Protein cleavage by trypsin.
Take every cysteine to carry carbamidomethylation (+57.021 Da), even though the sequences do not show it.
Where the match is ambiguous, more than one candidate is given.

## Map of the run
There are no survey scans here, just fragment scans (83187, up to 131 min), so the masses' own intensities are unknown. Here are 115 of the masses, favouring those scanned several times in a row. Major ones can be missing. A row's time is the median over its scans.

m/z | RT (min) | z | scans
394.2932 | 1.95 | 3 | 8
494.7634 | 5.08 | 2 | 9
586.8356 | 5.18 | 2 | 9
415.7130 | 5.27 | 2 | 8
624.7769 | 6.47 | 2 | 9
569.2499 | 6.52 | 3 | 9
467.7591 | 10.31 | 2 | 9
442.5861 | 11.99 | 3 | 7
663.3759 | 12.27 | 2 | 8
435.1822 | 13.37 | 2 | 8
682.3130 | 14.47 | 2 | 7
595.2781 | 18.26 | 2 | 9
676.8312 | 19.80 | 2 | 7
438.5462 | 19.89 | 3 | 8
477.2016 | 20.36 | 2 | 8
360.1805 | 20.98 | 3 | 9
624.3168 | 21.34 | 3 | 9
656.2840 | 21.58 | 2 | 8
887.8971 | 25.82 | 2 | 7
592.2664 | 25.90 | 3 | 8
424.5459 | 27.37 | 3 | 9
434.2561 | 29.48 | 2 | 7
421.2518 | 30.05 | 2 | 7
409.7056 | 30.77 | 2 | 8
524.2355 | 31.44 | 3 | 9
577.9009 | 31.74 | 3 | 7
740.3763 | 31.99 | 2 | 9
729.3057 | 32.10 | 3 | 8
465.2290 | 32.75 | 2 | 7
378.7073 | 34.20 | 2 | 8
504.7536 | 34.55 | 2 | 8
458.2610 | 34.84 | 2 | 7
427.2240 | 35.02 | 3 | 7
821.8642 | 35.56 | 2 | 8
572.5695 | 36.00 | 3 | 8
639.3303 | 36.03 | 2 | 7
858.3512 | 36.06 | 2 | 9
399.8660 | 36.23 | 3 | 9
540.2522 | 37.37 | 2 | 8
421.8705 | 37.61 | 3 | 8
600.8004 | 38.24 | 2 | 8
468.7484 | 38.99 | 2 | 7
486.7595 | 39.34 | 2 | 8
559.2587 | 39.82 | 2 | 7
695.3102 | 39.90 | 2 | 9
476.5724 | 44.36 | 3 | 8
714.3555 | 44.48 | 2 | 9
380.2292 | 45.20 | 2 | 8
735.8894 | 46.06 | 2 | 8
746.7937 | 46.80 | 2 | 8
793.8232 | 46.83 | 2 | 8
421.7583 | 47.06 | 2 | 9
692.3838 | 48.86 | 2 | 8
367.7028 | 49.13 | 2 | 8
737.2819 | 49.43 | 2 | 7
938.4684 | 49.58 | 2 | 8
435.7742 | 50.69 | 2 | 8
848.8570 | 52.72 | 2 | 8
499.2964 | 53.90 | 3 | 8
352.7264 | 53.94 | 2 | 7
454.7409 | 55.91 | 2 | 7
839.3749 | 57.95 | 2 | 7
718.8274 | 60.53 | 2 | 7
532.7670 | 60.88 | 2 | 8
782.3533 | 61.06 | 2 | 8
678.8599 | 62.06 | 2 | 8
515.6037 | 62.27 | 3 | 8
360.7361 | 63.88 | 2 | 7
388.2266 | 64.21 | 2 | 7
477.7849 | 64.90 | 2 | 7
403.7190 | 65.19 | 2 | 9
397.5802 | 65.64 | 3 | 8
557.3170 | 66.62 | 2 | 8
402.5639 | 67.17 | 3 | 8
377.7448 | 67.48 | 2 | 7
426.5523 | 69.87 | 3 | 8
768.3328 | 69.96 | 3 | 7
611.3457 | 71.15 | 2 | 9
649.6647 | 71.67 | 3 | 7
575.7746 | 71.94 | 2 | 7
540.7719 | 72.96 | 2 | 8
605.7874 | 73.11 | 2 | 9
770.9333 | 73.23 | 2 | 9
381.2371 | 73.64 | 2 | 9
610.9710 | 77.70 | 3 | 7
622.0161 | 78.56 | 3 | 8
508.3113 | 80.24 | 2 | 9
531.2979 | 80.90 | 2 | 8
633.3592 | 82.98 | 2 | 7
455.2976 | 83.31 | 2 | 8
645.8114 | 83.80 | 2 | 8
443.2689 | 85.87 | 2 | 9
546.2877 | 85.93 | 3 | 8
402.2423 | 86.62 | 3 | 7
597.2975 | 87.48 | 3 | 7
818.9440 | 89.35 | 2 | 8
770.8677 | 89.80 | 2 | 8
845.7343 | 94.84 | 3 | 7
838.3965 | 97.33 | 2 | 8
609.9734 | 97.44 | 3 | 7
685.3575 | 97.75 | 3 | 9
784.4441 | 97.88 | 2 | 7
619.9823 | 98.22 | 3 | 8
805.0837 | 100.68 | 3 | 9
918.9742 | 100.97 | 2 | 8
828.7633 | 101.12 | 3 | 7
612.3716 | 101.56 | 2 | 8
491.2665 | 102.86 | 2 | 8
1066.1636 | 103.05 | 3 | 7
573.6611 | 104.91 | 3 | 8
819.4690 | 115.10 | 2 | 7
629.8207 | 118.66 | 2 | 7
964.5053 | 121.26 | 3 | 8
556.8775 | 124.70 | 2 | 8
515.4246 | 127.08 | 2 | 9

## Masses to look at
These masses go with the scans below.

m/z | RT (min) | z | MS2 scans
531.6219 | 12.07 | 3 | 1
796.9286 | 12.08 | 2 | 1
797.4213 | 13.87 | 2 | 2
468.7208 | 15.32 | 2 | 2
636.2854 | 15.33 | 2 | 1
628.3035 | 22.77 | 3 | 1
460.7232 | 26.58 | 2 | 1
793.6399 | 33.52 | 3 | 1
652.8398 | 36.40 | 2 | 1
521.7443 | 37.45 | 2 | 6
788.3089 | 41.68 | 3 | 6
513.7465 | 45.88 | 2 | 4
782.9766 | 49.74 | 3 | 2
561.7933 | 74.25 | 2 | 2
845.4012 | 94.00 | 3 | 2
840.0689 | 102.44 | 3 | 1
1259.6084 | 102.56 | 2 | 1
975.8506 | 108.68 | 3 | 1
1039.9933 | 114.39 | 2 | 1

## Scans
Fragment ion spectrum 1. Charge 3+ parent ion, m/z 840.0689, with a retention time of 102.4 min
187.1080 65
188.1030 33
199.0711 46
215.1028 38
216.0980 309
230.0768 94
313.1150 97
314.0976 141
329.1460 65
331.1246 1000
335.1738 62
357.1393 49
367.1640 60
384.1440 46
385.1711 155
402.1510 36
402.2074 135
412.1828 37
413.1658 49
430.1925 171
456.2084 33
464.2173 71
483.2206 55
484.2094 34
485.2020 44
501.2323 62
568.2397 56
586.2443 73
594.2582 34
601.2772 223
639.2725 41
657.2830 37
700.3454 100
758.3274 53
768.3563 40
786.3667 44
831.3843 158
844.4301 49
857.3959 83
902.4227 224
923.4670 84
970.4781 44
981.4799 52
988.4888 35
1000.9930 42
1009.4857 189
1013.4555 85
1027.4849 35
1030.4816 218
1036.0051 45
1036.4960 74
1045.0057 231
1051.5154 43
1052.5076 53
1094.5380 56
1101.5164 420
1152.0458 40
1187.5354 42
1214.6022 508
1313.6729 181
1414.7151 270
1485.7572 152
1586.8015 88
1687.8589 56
Peak assignments:
- 335.1738: y_3 +GMK
- 464.2173: y_4 +E
- 601.2772: y_5 +H
- 700.3454: y_6 +V
- 831.3843: y_7 +M
- 902.4227: y_8 +A
- 1030.4816: y_9 +Q
- 1101.5164: y_10 +A
- 1214.6022: y_11 +L
- 1313.6729: y_12 +V
- 1414.7151: y_13 +T
- 1485.7572: y_14 +A
- 1586.8015: y_15 +T
- 1687.8589: y_16 +T
- 844.4301: y_16^2+
- 923.4670: y_18^2+ +GT
- 1009.4857: y_20^2+ +GD
- 1045.0057: y_21^2+ +A
- 1094.5380: y_22^2+ +V
- 1152.0458: y_23^2+ +D
- 216.0980: b_2 +TN
- 331.1246: b_3 +D
- 430.1925: b_4 +V
- 501.2323: b_5 +A
- 1013.4555: y_9-NH3
- 1036.0051: y_21-H2O^2+
- 1036.4960: y_21-NH3^2+
- 199.0711: b_2-NH3
- 313.1150: b_3-H2O
- 314.0976: b_3-NH3
- 412.1828: b_4-H2O
- 413.1658: b_4-NH3
- 483.2206: b_5-H2O
- 188.1030: a_2
- 187.1080: int. DV-CO
- 215.1028: int. DV
- 230.0768: int. ND
- 329.1460: int. NDV
Top candidate: TNDVAGDGTTTATVLAQAMVHEGMK
Chance of being right: 99%

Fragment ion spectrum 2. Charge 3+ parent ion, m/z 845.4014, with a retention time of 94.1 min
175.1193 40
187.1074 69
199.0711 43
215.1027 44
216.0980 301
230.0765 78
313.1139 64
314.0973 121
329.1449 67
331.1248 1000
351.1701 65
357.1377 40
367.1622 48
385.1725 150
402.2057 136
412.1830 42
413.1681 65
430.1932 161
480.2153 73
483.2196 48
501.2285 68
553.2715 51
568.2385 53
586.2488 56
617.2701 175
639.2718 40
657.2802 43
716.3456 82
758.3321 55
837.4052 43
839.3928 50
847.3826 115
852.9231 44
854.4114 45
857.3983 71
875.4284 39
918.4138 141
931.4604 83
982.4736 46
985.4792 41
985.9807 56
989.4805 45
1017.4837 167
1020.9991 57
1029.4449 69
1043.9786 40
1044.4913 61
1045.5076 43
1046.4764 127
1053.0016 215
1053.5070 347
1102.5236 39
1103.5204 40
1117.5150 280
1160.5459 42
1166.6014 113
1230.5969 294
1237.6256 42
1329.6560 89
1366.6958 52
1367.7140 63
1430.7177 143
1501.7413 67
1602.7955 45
Relative to scan 1, this peptide measures about 16.00 Da heavier. Recurring here: scan 1's b_2, b_3, b_4 and b_5. Moved by the same mass: scan 1's y_3 to 351.1701, y_4 to 480.2153, y_5 to 617.2701, y_6 to 716.3456, y_7 to 847.3826.
Peak assignments:
- 351.1701: y_3 +GM[Oxidation]K
- 480.2153: y_4 +E
- 617.2701: y_5 +H
- 716.3456: y_6 +V
- 847.3826: y_7 +M
- 918.4138: y_8 +A
- 1046.4764: y_9 +Q
- 1117.5150: y_10 +A
- 1230.5969: y_11 +L
- 1329.6560: y_12 +V
- 1430.7177: y_13 +T
- 1501.7413: y_14 +A
- 1602.7955: y_15 +T
- 931.4604: y_18^2+ +GTT
- 1017.4837: y_20^2+ +GD
- 1053.0016: y_21^2+ +A
- 216.0980: b_2 +TN
- 331.1248: b_3 +D
- 430.1932: b_4 +V
- 501.2285: b_5 +A
- 553.2715: y_5-CH4SO
- 982.4736: y_9-CH4SO
- 1029.4449: y_9-NH3
- 1166.6014: y_11-CH4SO
- 985.4792: y_20-CH4SO^2+
- 1020.9991: y_21-CH4SO^2+
- 1044.4913: y_21-NH3^2+
- 199.0711: b_2-NH3
- 313.1139: b_3-H2O
- 314.0973: b_3-NH3
- 412.1830: b_4-H2O
- 413.1681: b_4-NH3
- 483.2196: b_5-H2O
- 839.3928: precursor-H2O^3+
- 187.1074: int. DV-CO
- 215.1027: int. DV
- 230.0765: int. ND
- 329.1449: int. NDV
- 985.9807: y_20-CH4SO^2+ iso1
- 1053.5070: y_21^2+ iso1
Top candidate: TNDVAGDGTTTATVLAQAMVHEGM[Oxidation]K
Chance of being right: 99%

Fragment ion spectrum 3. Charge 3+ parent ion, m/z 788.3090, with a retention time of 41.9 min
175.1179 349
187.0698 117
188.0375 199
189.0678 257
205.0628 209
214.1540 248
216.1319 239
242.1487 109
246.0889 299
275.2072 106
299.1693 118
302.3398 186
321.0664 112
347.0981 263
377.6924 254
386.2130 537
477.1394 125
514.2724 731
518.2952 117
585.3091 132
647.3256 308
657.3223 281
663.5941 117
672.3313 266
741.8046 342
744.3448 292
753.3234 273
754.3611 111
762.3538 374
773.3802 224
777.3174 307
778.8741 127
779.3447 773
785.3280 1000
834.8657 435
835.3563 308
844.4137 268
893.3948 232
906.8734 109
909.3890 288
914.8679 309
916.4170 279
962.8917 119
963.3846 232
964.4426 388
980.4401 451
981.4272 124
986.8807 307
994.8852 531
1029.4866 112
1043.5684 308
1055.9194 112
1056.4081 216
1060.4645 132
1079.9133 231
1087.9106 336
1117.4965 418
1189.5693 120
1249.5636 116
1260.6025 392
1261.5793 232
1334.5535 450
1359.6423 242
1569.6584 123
Peak assignments:
- 275.2072: y_2 +KK
- 518.2952: y_4 +EN
- 647.3256: y_5 +E
- 762.3538: y_6 +D
- 909.3890: y_7 +M[Oxidation]
- 980.4401: y_8 +A
- 741.8046: y_13^2+
- 1569.6584: y_14 +S
- 785.3280: y_14^2+
- 834.8657: y_15^2+ +V
- 914.8679: y_16^2+ +C
- 994.8852: y_17^2+ +C
- 1087.9106: y_19^2+ +GE
- 189.0678: b_2 +GM
- 246.0889: b_3 +G
- 744.3448: y_6-H2O
- 963.3846: y_8-NH3
- 753.3234: y_14-CH4SO^2+
- 962.8917: y_17-CH4SO^2+
- 1055.9194: y_19-CH4SO^2+
- 347.0981: int. GEC
Top candidate: GMGECCVSGCGDIAM[Oxidation]DEENKK
Chance of being right: 98%

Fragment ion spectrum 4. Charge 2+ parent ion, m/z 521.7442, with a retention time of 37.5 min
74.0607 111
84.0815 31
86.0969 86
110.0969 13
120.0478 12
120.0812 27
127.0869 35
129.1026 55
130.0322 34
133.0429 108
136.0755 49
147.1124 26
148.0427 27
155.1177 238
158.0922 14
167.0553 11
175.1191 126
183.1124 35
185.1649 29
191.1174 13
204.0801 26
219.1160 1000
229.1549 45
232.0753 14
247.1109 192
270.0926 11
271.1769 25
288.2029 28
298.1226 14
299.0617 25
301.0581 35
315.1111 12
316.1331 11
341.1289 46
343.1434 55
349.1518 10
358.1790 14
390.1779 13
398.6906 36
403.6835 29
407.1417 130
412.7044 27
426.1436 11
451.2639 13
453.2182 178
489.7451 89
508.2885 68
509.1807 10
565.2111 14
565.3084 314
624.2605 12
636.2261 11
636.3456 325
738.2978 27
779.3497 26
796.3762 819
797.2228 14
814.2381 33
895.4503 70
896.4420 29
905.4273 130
Peak assignments:
- 175.1191: y_1 +R
- 288.2029: y_2 +I
- 451.2639: y_3 +Y
- 508.2885: y_4 +G
- 565.3084: y_5 +G
- 636.3456: y_6 +A
- 796.3762: y_7 +C
- 398.6906: y_7^2+
- 895.4503: y_8 +V
- 247.1109: b_2 +M[Oxidation]V
- 407.1417: b_3 +C
- 158.0922: y_1-NH3
- 271.1769: y_2-NH3
- 779.3497: y_7-NH3
- 390.1779: y_7-NH3^2+
- 183.1124: b_2-CH4SO
- 343.1434: b_3-CH4SO
- 120.0478: a_1
- 219.1160: a_2
- 489.7451: precursor-CH4SO^2+
- 204.0801: int. CA-CO
- 232.0753: int. CA
- 349.1518: int. AGGY
- 86.0969: L/I immonium
- 133.0429: C(cam) immonium
- 136.0755: Y immonium
Top candidate: M[Oxidation]VCAGGYIR
Chance of being right: 99%

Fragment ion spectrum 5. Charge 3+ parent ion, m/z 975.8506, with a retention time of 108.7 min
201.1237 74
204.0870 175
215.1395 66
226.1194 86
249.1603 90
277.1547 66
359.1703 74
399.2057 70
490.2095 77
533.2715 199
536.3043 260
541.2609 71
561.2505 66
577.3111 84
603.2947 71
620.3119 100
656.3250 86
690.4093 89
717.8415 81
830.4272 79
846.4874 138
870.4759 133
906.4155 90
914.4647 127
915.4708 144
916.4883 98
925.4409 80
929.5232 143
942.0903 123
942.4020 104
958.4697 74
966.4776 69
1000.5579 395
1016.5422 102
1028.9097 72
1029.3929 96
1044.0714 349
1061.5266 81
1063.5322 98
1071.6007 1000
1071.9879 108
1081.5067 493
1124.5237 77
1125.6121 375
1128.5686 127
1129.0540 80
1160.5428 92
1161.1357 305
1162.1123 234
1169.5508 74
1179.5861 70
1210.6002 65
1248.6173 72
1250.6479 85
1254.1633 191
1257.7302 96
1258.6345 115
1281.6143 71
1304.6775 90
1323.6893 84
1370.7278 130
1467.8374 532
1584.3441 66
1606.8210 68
Peak assignments:
- 577.3111: y_5
- 846.4874: y_8 +GVI
- 1071.6007: y_10 +PQ
- 536.3043: y_10^2+
- 1467.8374: y_14
- 1000.5579: y_19^2+
- 1044.0714: y_20^2+ +S
- 1125.6121: y_21^2+ +Y
- 1161.1357: y_22^2+ +A
- 1254.1633: y_23^2+ +W
- 1304.6775: y_24^2+ +T
- 603.2947: b_5
- 399.2057: b_4-H2O
- 656.3250: b_6-H2O
- 906.4155: b_8-H2O
- 1250.6479: b_24-NH3^2+
- 201.1237: int. LS
- 226.1194: int. PQ
- 359.1703: int. TWA
- 490.2095: int. AMTW
- 533.2715: int. PSYGK
Top candidate: LAMTWAYSPSYGKPLSVPQGVIGLMTR isolated at M+2
Chance of being right: 45%
Lower-ranked matches: IAMTWAYSPSYGKPLSVPQGVIGLMTR isolated at M+2 - 45%
The sequence fits with Ile and with Leu.

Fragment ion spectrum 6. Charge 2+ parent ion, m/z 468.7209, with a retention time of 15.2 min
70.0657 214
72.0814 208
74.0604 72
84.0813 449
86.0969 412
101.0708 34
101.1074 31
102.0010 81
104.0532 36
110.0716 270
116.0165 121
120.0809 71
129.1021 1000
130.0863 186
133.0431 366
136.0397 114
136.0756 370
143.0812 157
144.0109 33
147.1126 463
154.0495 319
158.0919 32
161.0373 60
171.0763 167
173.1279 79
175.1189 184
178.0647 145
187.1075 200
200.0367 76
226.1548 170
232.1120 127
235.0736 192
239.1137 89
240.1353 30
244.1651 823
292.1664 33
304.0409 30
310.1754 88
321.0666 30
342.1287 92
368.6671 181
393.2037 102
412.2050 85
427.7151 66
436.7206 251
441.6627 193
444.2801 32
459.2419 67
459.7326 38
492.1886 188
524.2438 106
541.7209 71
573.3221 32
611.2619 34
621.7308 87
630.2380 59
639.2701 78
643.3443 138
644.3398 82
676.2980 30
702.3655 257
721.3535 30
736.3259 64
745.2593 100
Peak assignments:
- 147.1126: y_1 +K
- 244.1651: y_2 +P
- 444.2801: y_4 +TV
- 573.3221: y_5 +E
- 702.3655: y_6 +E
- 235.0736: b_2 +SM[Oxidation]
- 129.1021: y_1-H2O
- 130.0863: y_1-NH3
- 226.1548: y_2-H2O
- 171.0763: b_2-CH4SO
- 436.7206: precursor-CH4SO^2+
- 70.0657: P immonium
- 72.0814: V immonium
- 74.0604: T immonium
- 84.0813: K-NH3 immonium
- 101.1074: K immonium
- 104.0532: M immonium
Top candidate: SM[Oxidation]EETVPK
Chance of being right: 99%

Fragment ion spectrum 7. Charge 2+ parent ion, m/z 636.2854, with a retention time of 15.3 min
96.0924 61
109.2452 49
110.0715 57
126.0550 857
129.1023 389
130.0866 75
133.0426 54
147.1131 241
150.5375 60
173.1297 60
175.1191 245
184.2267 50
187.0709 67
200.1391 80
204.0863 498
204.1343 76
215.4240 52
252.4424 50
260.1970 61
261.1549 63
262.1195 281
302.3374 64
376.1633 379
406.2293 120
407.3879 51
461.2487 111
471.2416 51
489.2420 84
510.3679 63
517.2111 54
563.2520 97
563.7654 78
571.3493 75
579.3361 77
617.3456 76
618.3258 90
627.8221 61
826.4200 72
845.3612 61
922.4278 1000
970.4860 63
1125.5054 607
Peak assignments: nothing assigned
Top candidate: unknown

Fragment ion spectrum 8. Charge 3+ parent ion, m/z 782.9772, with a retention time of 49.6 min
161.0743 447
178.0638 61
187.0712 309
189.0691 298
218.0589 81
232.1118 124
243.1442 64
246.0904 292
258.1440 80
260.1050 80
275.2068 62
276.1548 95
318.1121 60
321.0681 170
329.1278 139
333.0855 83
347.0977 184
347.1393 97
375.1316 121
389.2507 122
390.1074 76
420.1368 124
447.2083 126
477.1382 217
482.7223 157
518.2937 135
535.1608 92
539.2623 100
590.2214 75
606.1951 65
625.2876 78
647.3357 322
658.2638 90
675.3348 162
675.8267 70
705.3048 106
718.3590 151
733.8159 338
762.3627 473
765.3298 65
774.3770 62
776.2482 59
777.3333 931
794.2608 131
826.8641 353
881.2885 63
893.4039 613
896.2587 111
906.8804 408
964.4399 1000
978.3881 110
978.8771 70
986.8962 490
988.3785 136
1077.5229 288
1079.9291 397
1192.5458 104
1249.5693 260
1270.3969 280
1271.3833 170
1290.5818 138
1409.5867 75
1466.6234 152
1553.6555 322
Compared with scan 3, this peptide measures about 16.00 Da lighter. The peaks in common include that scan's b_2, b_3, y_2, y_4, y_5 and y_6. Moved by the same mass, divided by the ion's charge: that scan's y_7 to 893.4039, y_8 to 964.4399, y_13^2+ to 733.8159, y_14 to 1553.6555, y_14^2+ to 777.3333.
Peak assignments:
- 275.2068: y_2 +KK
- 389.2507: y_3 +N
- 518.2937: y_4 +E
- 647.3357: y_5 +E
- 762.3627: y_6 +D
- 893.4039: y_7 +M
- 447.2083: y_7^2+
- 964.4399: y_8 +A
- 482.7223: y_8^2+
- 1077.5229: y_9 +I
- 539.2623: y_9^2+
- 1192.5458: y_10 +D
- 1249.5693: y_11 +G
- 625.2876: y_11^2+
- 1409.5867: y_12 +C
- 705.3048: y_12^2+
- 1466.6234: y_13 +G
- 733.8159: y_13^2+
- 1553.6555: y_14 +S
- 777.3333: y_14^2+
- 826.8641: y_15^2+ +V
- 906.8804: y_16^2+ +C
- 986.8962: y_17^2+ +C
- 1079.9291: y_19^2+ +GE
- 189.0691: b_2 +GM
- 246.0904: b_3 +G
- 375.1316: b_4 +E
- 535.1608: b_5 +C
- 794.2608: b_7 +CV
- 881.2885: b_8 +S
- 1270.3969: b_12
- 978.3881: y_17-NH3^2+
- 776.2482: b_7-H2O
- 161.0743: a_2
- 347.1393: a_4
- 187.0712: int. GE
- 218.0589: int. GC
- 232.1118: int. CV-CO
- 243.1442: int. NK
- 260.1050: int. CV
- 318.1121: int. MGE
- 321.0681: int. CC
- 333.0855: int. CGD
- 390.1074: int. GCGD
- 420.1368: int. CCV
Top candidate: GMGECCVSGCGDIAMDEENKK
Chance of being right: 99%

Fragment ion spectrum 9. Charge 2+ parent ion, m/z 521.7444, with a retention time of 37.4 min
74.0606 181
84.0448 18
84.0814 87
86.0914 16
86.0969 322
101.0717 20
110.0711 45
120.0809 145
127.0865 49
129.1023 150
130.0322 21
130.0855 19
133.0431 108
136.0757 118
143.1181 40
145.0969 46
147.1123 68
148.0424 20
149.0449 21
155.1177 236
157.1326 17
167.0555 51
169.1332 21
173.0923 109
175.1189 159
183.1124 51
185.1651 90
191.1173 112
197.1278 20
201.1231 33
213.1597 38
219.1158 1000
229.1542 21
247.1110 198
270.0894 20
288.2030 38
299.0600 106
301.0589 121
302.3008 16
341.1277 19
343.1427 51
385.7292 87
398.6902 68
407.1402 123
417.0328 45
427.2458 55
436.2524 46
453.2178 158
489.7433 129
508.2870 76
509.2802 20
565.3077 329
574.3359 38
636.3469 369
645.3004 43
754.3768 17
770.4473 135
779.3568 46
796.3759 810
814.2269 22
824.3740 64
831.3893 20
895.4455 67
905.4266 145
Same precursor as scan 4 and at about the same time. The peaks in common include scan 4's y_1, y_2, y_4, y_5, y_6, y_7, y_7^2+ and y_8.
Peak assignments:
- 175.1189: y_1 +R
- 288.2030: y_2 +I
- 508.2870: y_4 +GY
- 565.3077: y_5 +G
- 636.3469: y_6 +A
- 796.3759: y_7 +C
- 398.6902: y_7^2+
- 895.4455: y_8 +V
- 247.1110: b_2 +M[Oxidation]V
- 407.1402: b_3 +C
- 779.3568: y_7-NH3
- 183.1124: b_2-CH4SO
- 343.1427: b_3-CH4SO
- 219.1158: a_2
- 489.7433: precursor-CH4SO^2+
- 86.0969: L/I immonium
- 133.0431: C(cam) immonium
- 136.0757: Y immonium
Top candidate: M[Oxidation]VCAGGYIR
Chance of being right: 99%

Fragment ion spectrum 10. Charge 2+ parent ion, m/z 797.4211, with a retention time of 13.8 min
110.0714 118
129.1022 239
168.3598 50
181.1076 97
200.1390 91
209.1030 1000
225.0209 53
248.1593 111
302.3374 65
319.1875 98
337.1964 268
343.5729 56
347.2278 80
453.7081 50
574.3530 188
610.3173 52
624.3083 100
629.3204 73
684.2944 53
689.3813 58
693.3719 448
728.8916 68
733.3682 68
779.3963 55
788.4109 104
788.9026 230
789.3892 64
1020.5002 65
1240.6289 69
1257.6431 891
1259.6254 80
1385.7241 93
Peak assignments:
- 248.1593: y_2 +TK
- 347.2278: y_3 +V
- 574.3530: y_6 +GGI
- 689.3813: y_7 +N[Deamidated]
- 1257.6431: y_13
- 629.3204: y_13^2+
- 1385.7241: y_14 +K
- 693.3719: y_14^2+
- 728.8916: y_15^2+ +A
- 209.1030: b_2 +HA
- 337.1964: b_3 +K
- 624.3083: b_13^2+
- 129.1022: y_1-H2O
- 1240.6289: y_13-NH3
- 319.1875: b_3-H2O
- 181.1076: a_2
- 788.4109: precursor-H2O^2+
- 788.9026: precursor-NH3^2+
- 200.1390: int. AK
- 110.0714: H immonium
Top candidate: HAKPSAANQN[Deamidated]GGIVTK
Chance of being right: 90%

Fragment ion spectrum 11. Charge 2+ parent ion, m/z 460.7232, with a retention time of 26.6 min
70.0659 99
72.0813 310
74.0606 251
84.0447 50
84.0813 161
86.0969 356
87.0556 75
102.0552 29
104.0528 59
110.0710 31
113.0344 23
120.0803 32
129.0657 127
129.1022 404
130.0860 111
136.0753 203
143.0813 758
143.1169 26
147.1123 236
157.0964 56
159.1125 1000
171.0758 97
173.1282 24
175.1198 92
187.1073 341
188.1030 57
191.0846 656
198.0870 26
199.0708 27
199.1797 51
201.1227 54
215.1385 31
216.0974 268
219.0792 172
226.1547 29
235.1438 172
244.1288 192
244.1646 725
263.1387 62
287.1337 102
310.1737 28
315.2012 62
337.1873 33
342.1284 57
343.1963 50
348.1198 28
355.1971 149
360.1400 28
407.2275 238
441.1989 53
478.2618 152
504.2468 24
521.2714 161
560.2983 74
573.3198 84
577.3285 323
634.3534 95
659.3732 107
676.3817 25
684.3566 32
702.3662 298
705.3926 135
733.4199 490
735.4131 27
Against scan 6, this peptide measures about 16.00 Da lighter. Shared peaks include scan 6's y_1, y_2, y_5 and y_6. Moved by the same mass: scan 6's b_2 to 219.0792.
Peak assignments:
- 147.1123: y_1 +K
- 244.1646: y_2 +P
- 573.3198: y_5 +ETV
- 702.3662: y_6 +E
- 219.0792: b_2 +SM
- 348.1198: b_3 +E
- 129.1022: y_1-H2O
- 130.0860: y_1-NH3
- 226.1547: y_2-H2O
- 684.3566: y_6-H2O
- 191.0846: a_2
- 342.1284: int. EET-H2O
- 360.1400: int. EET
- 70.0659: P immonium
- 72.0813: V immonium
- 74.0606: T immonium
- 84.0447: E-H2O immonium
- 84.0813: K-NH3 immonium
- 102.0552: E immonium
- 104.0528: M immonium
Top candidate: SMEETVPK
Chance of being right: 90%

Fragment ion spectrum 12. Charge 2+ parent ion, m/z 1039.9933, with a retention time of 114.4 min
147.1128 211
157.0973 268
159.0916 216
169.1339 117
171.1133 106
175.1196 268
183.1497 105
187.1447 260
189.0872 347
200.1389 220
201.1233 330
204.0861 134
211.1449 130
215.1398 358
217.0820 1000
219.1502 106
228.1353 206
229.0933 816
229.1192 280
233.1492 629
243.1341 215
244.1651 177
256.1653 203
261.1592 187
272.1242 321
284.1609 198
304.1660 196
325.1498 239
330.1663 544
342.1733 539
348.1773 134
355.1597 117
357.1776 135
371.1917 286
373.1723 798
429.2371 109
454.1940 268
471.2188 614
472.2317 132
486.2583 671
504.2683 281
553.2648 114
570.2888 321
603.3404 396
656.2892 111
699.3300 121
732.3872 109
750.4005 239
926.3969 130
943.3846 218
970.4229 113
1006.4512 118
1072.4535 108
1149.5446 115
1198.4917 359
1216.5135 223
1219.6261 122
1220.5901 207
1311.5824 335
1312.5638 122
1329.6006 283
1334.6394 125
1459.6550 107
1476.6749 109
Peak assignments:
- 233.1492: y_2 +TI
- 348.1773: y_3 +D
- 504.2683: y_5 +GV
- 603.3404: y_6 +V
- 750.4005: y_7 +F
- 229.0933: b_2 +NN
- 342.1733: b_3 +L
- 471.2188: b_4 +E
- 570.2888: b_5 +V
- 699.3300: b_6 +E
- 943.3846: b_8 +DE
- 1072.4535: b_9 +E
- 1216.5135: b_11 +GS
- 1329.6006: b_12 +L
- 1476.6749: b_13 +F
- 215.1398: y_2-H2O
- 330.1663: y_3-H2O
- 429.2371: y_4-H2O
- 486.2583: y_5-H2O
- 732.3872: y_7-H2O
- 325.1498: b_3-NH3
- 454.1940: b_4-NH3
- 553.2648: b_5-NH3
- 1198.4917: b_11-H2O
- 1311.5824: b_12-H2O
- 1312.5638: b_12-NH3
- 157.0973: int. VG
- 189.0872: int. DT-CO
- 200.1389: int. NL-CO
- 201.1233: int. SL
- 217.0820: int. DT
- 228.1353: int. NL
- 229.1192: int. EV
- 243.1341: int. LE
- 256.1653: int. VGV
- 261.1592: int. LF
- 272.1242: int. GVD
- 304.1660: int. FVG
- 357.1776: int. NLE
- 371.1917: int. VGVD
- 373.1723: int. GVDT
Top candidate: NNLEVEDEEGSLFVGVDTI
Chance of being right: 99%

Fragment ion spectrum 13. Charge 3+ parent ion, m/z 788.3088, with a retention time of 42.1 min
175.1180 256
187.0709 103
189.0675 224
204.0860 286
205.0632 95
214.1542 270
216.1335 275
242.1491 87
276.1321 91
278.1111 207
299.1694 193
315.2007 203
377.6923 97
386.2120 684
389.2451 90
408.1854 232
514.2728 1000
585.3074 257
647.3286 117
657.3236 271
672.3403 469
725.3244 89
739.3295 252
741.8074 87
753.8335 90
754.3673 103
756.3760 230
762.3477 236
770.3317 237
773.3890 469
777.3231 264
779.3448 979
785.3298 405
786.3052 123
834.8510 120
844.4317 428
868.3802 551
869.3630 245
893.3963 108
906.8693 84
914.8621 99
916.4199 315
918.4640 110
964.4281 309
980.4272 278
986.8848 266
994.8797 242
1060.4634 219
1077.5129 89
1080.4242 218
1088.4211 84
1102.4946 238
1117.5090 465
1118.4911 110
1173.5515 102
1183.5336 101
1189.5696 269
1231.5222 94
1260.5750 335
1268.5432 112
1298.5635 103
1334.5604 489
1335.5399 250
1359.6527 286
Compared with scan 8, this peptide measures about 15.99 Da heavier. Recurring here: that scan's y_5, y_6, y_7, y_8, y_9, y_14^2+, y_16^2+ and y_17^2+. Shifted by that mass: scan 8's b_2 to 205.0632.
Peak assignments:
- 389.2451: y_3 +NKK
- 647.3286: y_5 +EE
- 762.3477: y_6 +D
- 893.3963: y_7 +M
- 964.4281: y_8 +A
- 1077.5129: y_9 +I
- 777.3231: y_14^2+
- 906.8693: y_16^2+ +CV
- 986.8848: y_17^2+ +C
- 205.0632: b_2 +GM[Oxidation]
Top candidate: GM[Oxidation]GECCVSGCGDIAMDEENKK
Chance of being right: 70%
Lower-ranked matches: GMGECCVSGCGDIAM[Oxidation]DEENKK - 20%
Localization is not certain.

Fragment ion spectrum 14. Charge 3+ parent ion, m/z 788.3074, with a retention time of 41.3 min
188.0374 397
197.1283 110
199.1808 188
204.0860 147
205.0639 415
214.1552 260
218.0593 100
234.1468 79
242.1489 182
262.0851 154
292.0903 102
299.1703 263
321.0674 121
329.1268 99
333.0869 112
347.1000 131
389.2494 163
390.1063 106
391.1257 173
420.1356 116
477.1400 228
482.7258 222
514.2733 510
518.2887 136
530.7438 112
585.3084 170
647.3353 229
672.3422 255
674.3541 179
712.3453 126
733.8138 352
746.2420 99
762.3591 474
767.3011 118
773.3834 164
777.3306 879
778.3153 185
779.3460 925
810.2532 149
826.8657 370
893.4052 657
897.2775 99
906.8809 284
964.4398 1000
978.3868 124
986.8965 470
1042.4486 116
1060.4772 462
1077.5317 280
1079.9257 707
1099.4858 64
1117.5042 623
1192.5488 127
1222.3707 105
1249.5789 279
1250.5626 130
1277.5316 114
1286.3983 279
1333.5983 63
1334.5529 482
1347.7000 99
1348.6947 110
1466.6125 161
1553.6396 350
The same precursor as scan 3. A modification may sit on another residue here, which would move the fragments between the two sites. The peaks in common include that scan's y_4, y_5 and y_6.
Peak assignments:
- 389.2494: y_3 +NKK
- 518.2887: y_4 +E
- 647.3353: y_5 +E
- 762.3591: y_6 +D
- 893.4052: y_7 +M
- 964.4398: y_8 +A
- 482.7258: y_8^2+
- 1077.5317: y_9 +I
- 1192.5488: y_10 +D
- 1249.5789: y_11 +G
- 1466.6125: y_13 +GC
- 733.8138: y_13^2+
- 1553.6396: y_14 +S
- 777.3306: y_14^2+
- 826.8657: y_15^2+ +V
- 906.8809: y_16^2+ +C
- 986.8965: y_17^2+ +C
- 1079.9257: y_19^2+ +GE
- 205.0639: b_2 +GM[Oxidation]
- 262.0851: b_3 +G
- 391.1257: b_4 +E
- 810.2532: b_7 +CCV
- 897.2775: b_8 +S
- 1286.3983: b_12
- 530.7438: y_9-NH3^2+
- 978.3868: y_17-NH3^2+
- 218.0593: int. GC
- 321.0674: int. CC
- 333.0869: int. CGD
- 347.1000: int. GEC
- 390.1063: int. GCGD
- 420.1356: int. CCV
Top candidate: GM[Oxidation]GECCVSGCGDIAMDEENKK
Chance of being right: 99%

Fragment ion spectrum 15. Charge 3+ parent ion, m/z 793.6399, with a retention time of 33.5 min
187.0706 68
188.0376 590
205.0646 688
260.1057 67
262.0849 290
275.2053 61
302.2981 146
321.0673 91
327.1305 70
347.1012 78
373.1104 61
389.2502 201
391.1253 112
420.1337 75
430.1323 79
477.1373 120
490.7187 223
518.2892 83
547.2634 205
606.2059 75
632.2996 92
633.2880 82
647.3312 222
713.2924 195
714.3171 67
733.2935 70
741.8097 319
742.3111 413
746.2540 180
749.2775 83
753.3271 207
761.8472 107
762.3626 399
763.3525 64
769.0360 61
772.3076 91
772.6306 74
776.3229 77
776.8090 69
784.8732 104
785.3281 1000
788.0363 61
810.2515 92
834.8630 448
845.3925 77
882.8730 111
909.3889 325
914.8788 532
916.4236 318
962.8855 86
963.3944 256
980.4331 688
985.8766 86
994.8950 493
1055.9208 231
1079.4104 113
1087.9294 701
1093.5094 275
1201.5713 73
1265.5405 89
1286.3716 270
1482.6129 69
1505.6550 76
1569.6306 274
Against scan 3, the neutral mass is about 15.99 Da heavier. Shared peaks include that scan's y_8, y_13^2+, y_14, y_14^2+, y_15^2+, y_16^2+, y_17^2+ and y_19^2+. Moved by the same mass: scan 3's b_2 to 205.0646, b_3 to 262.0849.
Peak assignments:
- 275.2053: y_2 +KK
- 389.2502: y_3 +N
- 518.2892: y_4 +E
- 647.3312: y_5 +E
- 762.3626: y_6 +D
- 909.3889: y_7 +M[Oxidation]
- 980.4331: y_8 +A
- 490.7187: y_8^2+
- 1093.5094: y_9 +I
- 547.2634: y_9^2+
- 633.2880: y_11^2+ +GD
- 713.2924: y_12^2+ +C
- 1482.6129: y_13 +G
- 741.8097: y_13^2+
- 1569.6306: y_14 +S
- 785.3281: y_14^2+
- 834.8630: y_15^2+ +V
- 914.8788: y_16^2+ +C
- 994.8950: y_17^2+ +C
- 1087.9294: y_19^2+ +GE
- 205.0646: b_2 +GM[Oxidation]
- 262.0849: b_3 +G
- 391.1253: b_4 +E
- 810.2515: b_7 +CCV
- 1286.3716: b_12
- 845.3925: y_7-CH4SO
- 963.3944: y_8-NH3
- 1201.5713: y_11-CH4SO
- 733.2935: y_13-NH3^2+
- 1505.6550: y_14-CH4SO
- 753.3271: y_14-CH4SO^2+
- 776.3229: y_14-H2O^2+
- 776.8090: y_14-NH3^2+
- 882.8730: y_16-CH4SO^2+
- 962.8855: y_17-CH4SO^2+
- 985.8766: y_17-H2O^2+
- 1055.9208: y_19-CH4SO^2+
- 1079.4104: y_19-NH3^2+
- 327.1305: b_4-CH4SO
- 373.1104: b_4-H2O
- 746.2540: b_7-CH4SO
- 772.3076: precursor-CH4SO^3+
- 187.0706: int. GE
- 260.1057: int. CV
- 321.0673: int. CC
- 347.1012: int. GEC
- 420.1337: int. CCV
- 742.3111: y_13^2+ iso1
Top candidate: GM[Oxidation]GECCVSGCGDIAM[Oxidation]DEENKK
Chance of being right: 99%

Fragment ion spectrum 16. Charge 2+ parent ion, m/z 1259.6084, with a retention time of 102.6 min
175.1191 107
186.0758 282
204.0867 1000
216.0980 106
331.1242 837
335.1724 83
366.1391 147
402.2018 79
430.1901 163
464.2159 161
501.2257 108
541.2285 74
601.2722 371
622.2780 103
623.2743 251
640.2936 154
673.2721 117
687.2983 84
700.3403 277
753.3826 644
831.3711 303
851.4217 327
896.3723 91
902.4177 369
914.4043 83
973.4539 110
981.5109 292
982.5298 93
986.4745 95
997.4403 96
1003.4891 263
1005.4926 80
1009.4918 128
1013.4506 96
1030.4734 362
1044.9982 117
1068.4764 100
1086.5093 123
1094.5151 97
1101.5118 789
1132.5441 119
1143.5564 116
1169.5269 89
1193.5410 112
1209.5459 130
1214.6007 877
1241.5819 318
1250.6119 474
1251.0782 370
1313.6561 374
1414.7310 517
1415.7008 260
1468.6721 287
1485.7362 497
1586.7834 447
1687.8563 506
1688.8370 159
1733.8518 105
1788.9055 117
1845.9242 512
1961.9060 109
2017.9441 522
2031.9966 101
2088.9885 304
Same neutral mass as scan 1, in a different charge state and at about the same time. The peaks in common include that scan's y_12, y_13, y_14, y_15, y_16, y_20^2+, y_21^2+ and y_22^2+.
Peak assignments:
- 335.1724: y_3 +GMK
- 464.2159: y_4 +E
- 601.2722: y_5 +H
- 700.3403: y_6 +V
- 831.3711: y_7 +M
- 902.4177: y_8 +A
- 1030.4734: y_9 +Q
- 1101.5118: y_10 +A
- 1214.6007: y_11 +L
- 1313.6561: y_12 +V
- 1414.7310: y_13 +T
- 1485.7362: y_14 +A
- 1586.7834: y_15 +T
- 1687.8563: y_16 +T
- 1788.9055: y_17 +T
- 1845.9242: y_18 +G
- 2017.9441: y_20 +GD
- 1009.4918: y_20^2+
- 2088.9885: y_21 +A
- 1044.9982: y_21^2+
- 1094.5151: y_22^2+ +V
- 216.0980: b_2 +TN
- 331.1242: b_3 +D
- 430.1901: b_4 +V
- 501.2257: b_5 +A
- 673.2721: b_7 +GD
- 1013.4506: y_9-NH3
- 1143.5564: y_23-NH3^2+
- 541.2285: b_6-NH3
- 1250.6119: precursor-H2O^2+
- 1251.0782: precursor-NH3^2+
Top candidate: TNDVAGDGTTTATVLAQAMVHEGMK
Chance of being right: 90%

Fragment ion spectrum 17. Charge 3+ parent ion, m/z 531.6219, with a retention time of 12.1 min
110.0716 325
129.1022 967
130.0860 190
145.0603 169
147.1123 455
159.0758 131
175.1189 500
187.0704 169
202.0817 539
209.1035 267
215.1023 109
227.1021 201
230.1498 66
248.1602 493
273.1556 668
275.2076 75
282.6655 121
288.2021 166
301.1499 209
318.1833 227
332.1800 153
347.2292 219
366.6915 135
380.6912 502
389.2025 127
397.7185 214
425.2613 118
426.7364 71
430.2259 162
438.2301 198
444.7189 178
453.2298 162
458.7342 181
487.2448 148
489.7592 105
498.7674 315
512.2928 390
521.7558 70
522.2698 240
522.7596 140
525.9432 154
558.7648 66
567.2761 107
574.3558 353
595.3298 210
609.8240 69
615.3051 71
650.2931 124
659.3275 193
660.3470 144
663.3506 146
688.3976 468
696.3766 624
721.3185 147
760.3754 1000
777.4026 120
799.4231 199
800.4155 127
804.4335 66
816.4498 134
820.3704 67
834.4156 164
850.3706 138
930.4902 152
Relative to scan 10, this peptide measures about 0.98 Da lighter. Shared peaks include that scan's b_2, y_2, y_3 and y_6. Moved by the same mass: that scan's y_7 to 688.3976.
Peak assignments:
- 147.1123: y_1 +K
- 248.1602: y_2 +T
- 347.2292: y_3 +V
- 574.3558: y_6 +GGI
- 688.3976: y_7 +N
- 816.4498: y_8 +Q
- 930.4902: y_9 +N
- 209.1035: b_2 +HA
- 663.3506: b_7
- 332.1800: b_7^2+
- 777.4026: b_8 +N
- 389.2025: b_8^2+
- 453.2298: b_9^2+ +Q
- 567.2761: b_12^2+ +NGG
- 129.1022: y_1-H2O
- 130.0860: y_1-NH3
- 230.1498: y_2-H2O
- 799.4231: y_8-NH3
- 760.3754: b_8-NH3
- 380.6912: b_8-NH3^2+
- 444.7189: b_9-NH3^2+
- 558.7648: b_12-NH3^2+
- 615.3051: b_13-NH3^2+
- 525.9432: precursor-NH3^3+
- 159.0758: int. SA
- 110.0716: H immonium
Top candidate: HAKPSAANQNGGIVTK
Chance of being right: 99%
Another precursor seems to contribute: SGGVTM[Oxidation]SHLR/2 at m/z 530.76, with b_2 145.0603, y_1 175.1189, b_3 202.0817, y_2 288.2021, b_4 301.1499, y_3 425.2613, y_4 512.2928, y_5 659.3275

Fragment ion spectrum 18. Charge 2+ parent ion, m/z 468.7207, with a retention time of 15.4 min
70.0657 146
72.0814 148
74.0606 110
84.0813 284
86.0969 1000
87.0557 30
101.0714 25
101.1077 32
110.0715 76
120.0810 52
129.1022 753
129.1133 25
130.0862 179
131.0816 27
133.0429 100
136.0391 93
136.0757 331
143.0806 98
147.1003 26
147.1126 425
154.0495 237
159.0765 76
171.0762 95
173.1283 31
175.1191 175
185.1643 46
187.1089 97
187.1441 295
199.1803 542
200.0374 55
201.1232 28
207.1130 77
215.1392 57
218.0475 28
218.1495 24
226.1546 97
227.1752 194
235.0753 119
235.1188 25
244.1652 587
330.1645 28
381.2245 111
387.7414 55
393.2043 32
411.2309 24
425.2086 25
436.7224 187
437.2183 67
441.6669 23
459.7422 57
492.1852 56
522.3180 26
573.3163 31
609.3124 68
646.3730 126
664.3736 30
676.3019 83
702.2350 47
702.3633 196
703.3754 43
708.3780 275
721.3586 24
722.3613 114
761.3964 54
Same precursor as scan 6 and at about the same time. Recurring here: scan 6's b_2, y_1, y_2, y_5 and y_6.
Peak assignments:
- 147.1126: y_1 +K
- 244.1652: y_2 +P
- 573.3163: y_5 +ETV
- 702.3633: y_6 +E
- 425.2086: y_7^2+ +M[Oxidation]
- 235.0753: b_2 +SM[Oxidation]
- 129.1022: y_1-H2O
- 130.0862: y_1-NH3
- 226.1546: y_2-H2O
- 393.2043: y_7-CH4SO^2+
- 171.0762: b_2-CH4SO
- 436.7224: precursor-CH4SO^2+
- 330.1645: int. ETV
- 70.0657: P immonium
- 72.0814: V immonium
- 74.0606: T immonium
- 84.0813: K-NH3 immonium
- 101.1077: K immonium
Top candidate: SM[Oxidation]EETVPK
Chance of being right: 99%

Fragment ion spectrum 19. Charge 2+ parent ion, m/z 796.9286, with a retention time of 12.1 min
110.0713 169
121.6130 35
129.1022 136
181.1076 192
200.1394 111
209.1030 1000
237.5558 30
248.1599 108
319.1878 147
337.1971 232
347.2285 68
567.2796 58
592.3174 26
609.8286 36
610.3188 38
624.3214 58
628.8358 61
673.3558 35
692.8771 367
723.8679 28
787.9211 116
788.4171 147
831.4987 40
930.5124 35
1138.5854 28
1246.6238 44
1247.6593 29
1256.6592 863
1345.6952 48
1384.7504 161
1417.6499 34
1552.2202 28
Same neutral mass as scan 17, at another charge and at about the same time. Recurring here: that scan's b_2, b_12^2+, y_2 and y_3.
Peak assignments:
- 248.1599: y_2 +TK
- 347.2285: y_3 +V
- 930.5124: y_9
- 1256.6592: y_13
- 628.8358: y_13^2+
- 1384.7504: y_14 +K
- 692.8771: y_14^2+
- 209.1030: b_2 +HA
- 337.1971: b_3 +K
- 592.3174: b_6 +PSA
- 567.2796: b_12^2+
- 1246.6238: b_13 +I
- 1345.6952: b_14 +V
- 673.3558: b_14^2+
- 723.8679: b_15^2+ +T
- 129.1022: y_1-H2O
- 319.1878: b_3-H2O
- 181.1076: a_2
- 787.9211: precursor-H2O^2+
- 788.4171: precursor-NH3^2+
- 200.1394: int. AK
- 110.0713: H immonium
Top candidate: HAKPSAANQNGGIVTK
Chance of being right: 99%

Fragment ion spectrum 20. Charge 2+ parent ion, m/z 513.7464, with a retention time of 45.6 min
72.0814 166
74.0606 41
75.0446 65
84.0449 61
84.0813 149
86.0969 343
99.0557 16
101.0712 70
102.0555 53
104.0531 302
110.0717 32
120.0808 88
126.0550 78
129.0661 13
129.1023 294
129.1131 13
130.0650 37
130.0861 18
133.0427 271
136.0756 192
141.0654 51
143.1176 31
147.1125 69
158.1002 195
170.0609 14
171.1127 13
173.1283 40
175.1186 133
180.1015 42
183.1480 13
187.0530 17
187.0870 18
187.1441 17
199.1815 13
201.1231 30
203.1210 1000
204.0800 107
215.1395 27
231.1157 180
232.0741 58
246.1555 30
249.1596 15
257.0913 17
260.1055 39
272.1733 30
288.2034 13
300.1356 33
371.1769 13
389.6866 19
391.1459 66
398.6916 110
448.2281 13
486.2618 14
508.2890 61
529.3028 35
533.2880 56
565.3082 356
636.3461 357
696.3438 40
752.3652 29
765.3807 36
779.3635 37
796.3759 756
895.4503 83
Compared with scan 4, this peptide measures about 16.00 Da lighter. Shared peaks include that scan's y_1, y_2, y_4, y_5, y_6, y_7, y_7^2+ and y_8. Shifted by that mass: that scan's b_2 to 231.1157, b_3 to 391.1459.
Peak assignments:
- 175.1186: y_1 +R
- 288.2034: y_2 +I
- 508.2890: y_4 +GY
- 565.3082: y_5 +G
- 636.3461: y_6 +A
- 796.3759: y_7 +C
- 398.6916: y_7^2+
- 895.4503: y_8 +V
- 448.2281: y_8^2+
- 231.1157: b_2 +MV
- 391.1459: b_3 +C
- 203.1210: a_2
- 101.0712: int. AG-CO
- 129.0661: int. AG
- 204.0800: int. CA-CO
- 232.0741: int. CA
- 260.1055: int. VC
- 72.0814: V immonium
- 86.0969: L/I immonium
- 104.0531: M immonium
- 129.1131: R immonium
- 133.0427: C(cam) immonium
- 136.0756: Y immonium
Top candidate: MVCAGGYIR
Chance of being right: 99%

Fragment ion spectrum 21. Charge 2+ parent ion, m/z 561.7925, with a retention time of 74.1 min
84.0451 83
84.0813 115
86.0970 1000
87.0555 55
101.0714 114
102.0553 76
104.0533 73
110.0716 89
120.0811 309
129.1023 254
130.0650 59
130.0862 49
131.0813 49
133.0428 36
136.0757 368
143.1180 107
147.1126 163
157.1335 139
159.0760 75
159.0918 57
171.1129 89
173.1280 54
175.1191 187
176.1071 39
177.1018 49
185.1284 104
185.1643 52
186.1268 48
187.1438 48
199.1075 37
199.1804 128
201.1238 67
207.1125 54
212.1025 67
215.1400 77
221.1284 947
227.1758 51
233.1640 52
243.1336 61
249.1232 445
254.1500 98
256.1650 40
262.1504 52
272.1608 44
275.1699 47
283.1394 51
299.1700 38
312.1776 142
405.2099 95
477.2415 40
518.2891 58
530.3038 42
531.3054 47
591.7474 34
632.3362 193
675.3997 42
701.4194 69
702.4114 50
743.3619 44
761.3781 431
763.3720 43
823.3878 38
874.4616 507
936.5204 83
Peak assignments:
- 175.1191: y_1 +R
- 405.2099: y_3 +TE
- 518.2891: y_4 +L
- 632.3362: y_5 +N
- 761.3781: y_6 +E
- 874.4616: y_7 +I
- 249.1232: b_2 +TF
- 743.3619: y_6-H2O
- 221.1284: a_2
- 187.1438: int. LT-CO
- 215.1400: int. LT
- 243.1336: int. IE
- 84.0451: E-H2O immonium
- 86.0970: L/I immonium
- 87.0555: N immonium
- 102.0553: E immonium
- 120.0811: F immonium
Top candidate: TFIENLTER
Chance of being right: 99%

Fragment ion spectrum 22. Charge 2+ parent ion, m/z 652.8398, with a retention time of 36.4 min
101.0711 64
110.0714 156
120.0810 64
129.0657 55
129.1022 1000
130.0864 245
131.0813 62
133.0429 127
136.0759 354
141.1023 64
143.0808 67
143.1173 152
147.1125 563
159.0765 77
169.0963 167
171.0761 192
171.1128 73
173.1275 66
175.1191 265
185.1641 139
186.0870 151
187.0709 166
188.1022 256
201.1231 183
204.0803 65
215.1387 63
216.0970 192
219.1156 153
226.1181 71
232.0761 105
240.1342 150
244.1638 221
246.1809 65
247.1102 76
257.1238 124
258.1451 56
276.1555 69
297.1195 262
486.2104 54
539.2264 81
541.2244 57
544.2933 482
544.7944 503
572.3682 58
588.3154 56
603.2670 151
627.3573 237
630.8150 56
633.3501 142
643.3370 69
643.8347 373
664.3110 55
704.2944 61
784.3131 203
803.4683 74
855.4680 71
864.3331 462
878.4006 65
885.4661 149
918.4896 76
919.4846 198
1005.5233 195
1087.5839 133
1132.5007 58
Peak assignments:
- 147.1125: y_1 +K
- 276.1555: y_2 +E
- 633.3501: y_6
- 803.4683: y_8 +GL
- 918.4896: y_9 +D
- 1005.5233: y_10 +S
- 588.3154: y_12^2+ +GL
- 187.0709: b_2 +EG
- 129.1022: y_1-H2O
- 130.0864: y_1-NH3
- 258.1451: y_2-H2O
- 541.2244: b_6-H2O
- 159.0765: a_2
- 643.8347: precursor-H2O^2+
Top candidate: EGLSDGLSAAKEK
Chance of being right: 95%

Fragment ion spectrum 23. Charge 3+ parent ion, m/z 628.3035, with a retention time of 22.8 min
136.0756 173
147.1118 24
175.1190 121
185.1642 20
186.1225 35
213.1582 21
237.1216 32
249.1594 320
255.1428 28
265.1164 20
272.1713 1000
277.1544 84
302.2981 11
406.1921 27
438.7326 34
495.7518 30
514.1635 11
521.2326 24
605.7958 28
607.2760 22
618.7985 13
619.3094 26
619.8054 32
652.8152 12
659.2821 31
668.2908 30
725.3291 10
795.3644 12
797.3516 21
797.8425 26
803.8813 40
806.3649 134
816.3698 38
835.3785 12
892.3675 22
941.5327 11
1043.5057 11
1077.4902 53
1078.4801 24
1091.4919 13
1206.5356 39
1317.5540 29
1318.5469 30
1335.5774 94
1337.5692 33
Peak assignments:
- 175.1190: y_1 +R
- 272.1713: y_2 +P
- 607.2760: y_5 +GYD
- 803.8813: y_14^2+
- 277.1544: b_2 +YI
- 406.1921: b_3 +E
- 835.3785: b_7
- 1091.4919: b_9 +QQ
- 806.3649: b_14^2+
- 255.1428: y_2-NH3
- 795.3644: y_14-NH3^2+
- 797.3516: b_14-H2O^2+
- 797.8425: b_14-NH3^2+
- 249.1594: a_2
- 186.1225: int. GK
- 136.0756: Y immonium
Top candidate: YIEEGKDQQGKGYDPR
Chance of being right: 90%

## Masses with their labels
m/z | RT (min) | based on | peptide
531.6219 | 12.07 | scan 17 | HAKPSAANQNGGIVTK
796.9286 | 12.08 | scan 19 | HAKPSAANQNGGIVTK
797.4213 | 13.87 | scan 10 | HAKPSAANQN[Deamidated]GGIVTK
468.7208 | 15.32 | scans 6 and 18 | SM[Oxidation]EETVPK
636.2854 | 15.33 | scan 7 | unlabelled
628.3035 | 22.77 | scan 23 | YIEEGKDQQGKGYDPR
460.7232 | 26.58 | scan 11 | SMEETVPK
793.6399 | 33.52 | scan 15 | GM[Oxidation]GECCVSGCGDIAM[Oxidation]DEENKK
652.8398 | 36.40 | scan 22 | EGLSDGLSAAKEK
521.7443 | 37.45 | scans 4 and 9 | M[Oxidation]VCAGGYIR
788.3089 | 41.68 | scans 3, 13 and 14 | GM[Oxidation]GECCVSGCGDIAMDEENKK
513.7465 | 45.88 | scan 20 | MVCAGGYIR
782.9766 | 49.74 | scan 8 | GMGECCVSGCGDIAMDEENKK
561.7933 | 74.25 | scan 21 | TFIENLTER
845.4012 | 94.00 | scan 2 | TNDVAGDGTTTATVLAQAMVHEGM[Oxidation]K
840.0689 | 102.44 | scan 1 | TNDVAGDGTTTATVLAQAMVHEGMK
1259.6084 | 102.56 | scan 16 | TNDVAGDGTTTATVLAQAMVHEGMK
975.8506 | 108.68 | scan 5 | LAMTWAYSPSYGKPLSVPQGVIGLMTR isolated at M+2 (I or L uncertain)
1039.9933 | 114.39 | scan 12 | NNLEVEDEEGSLFVGVDTI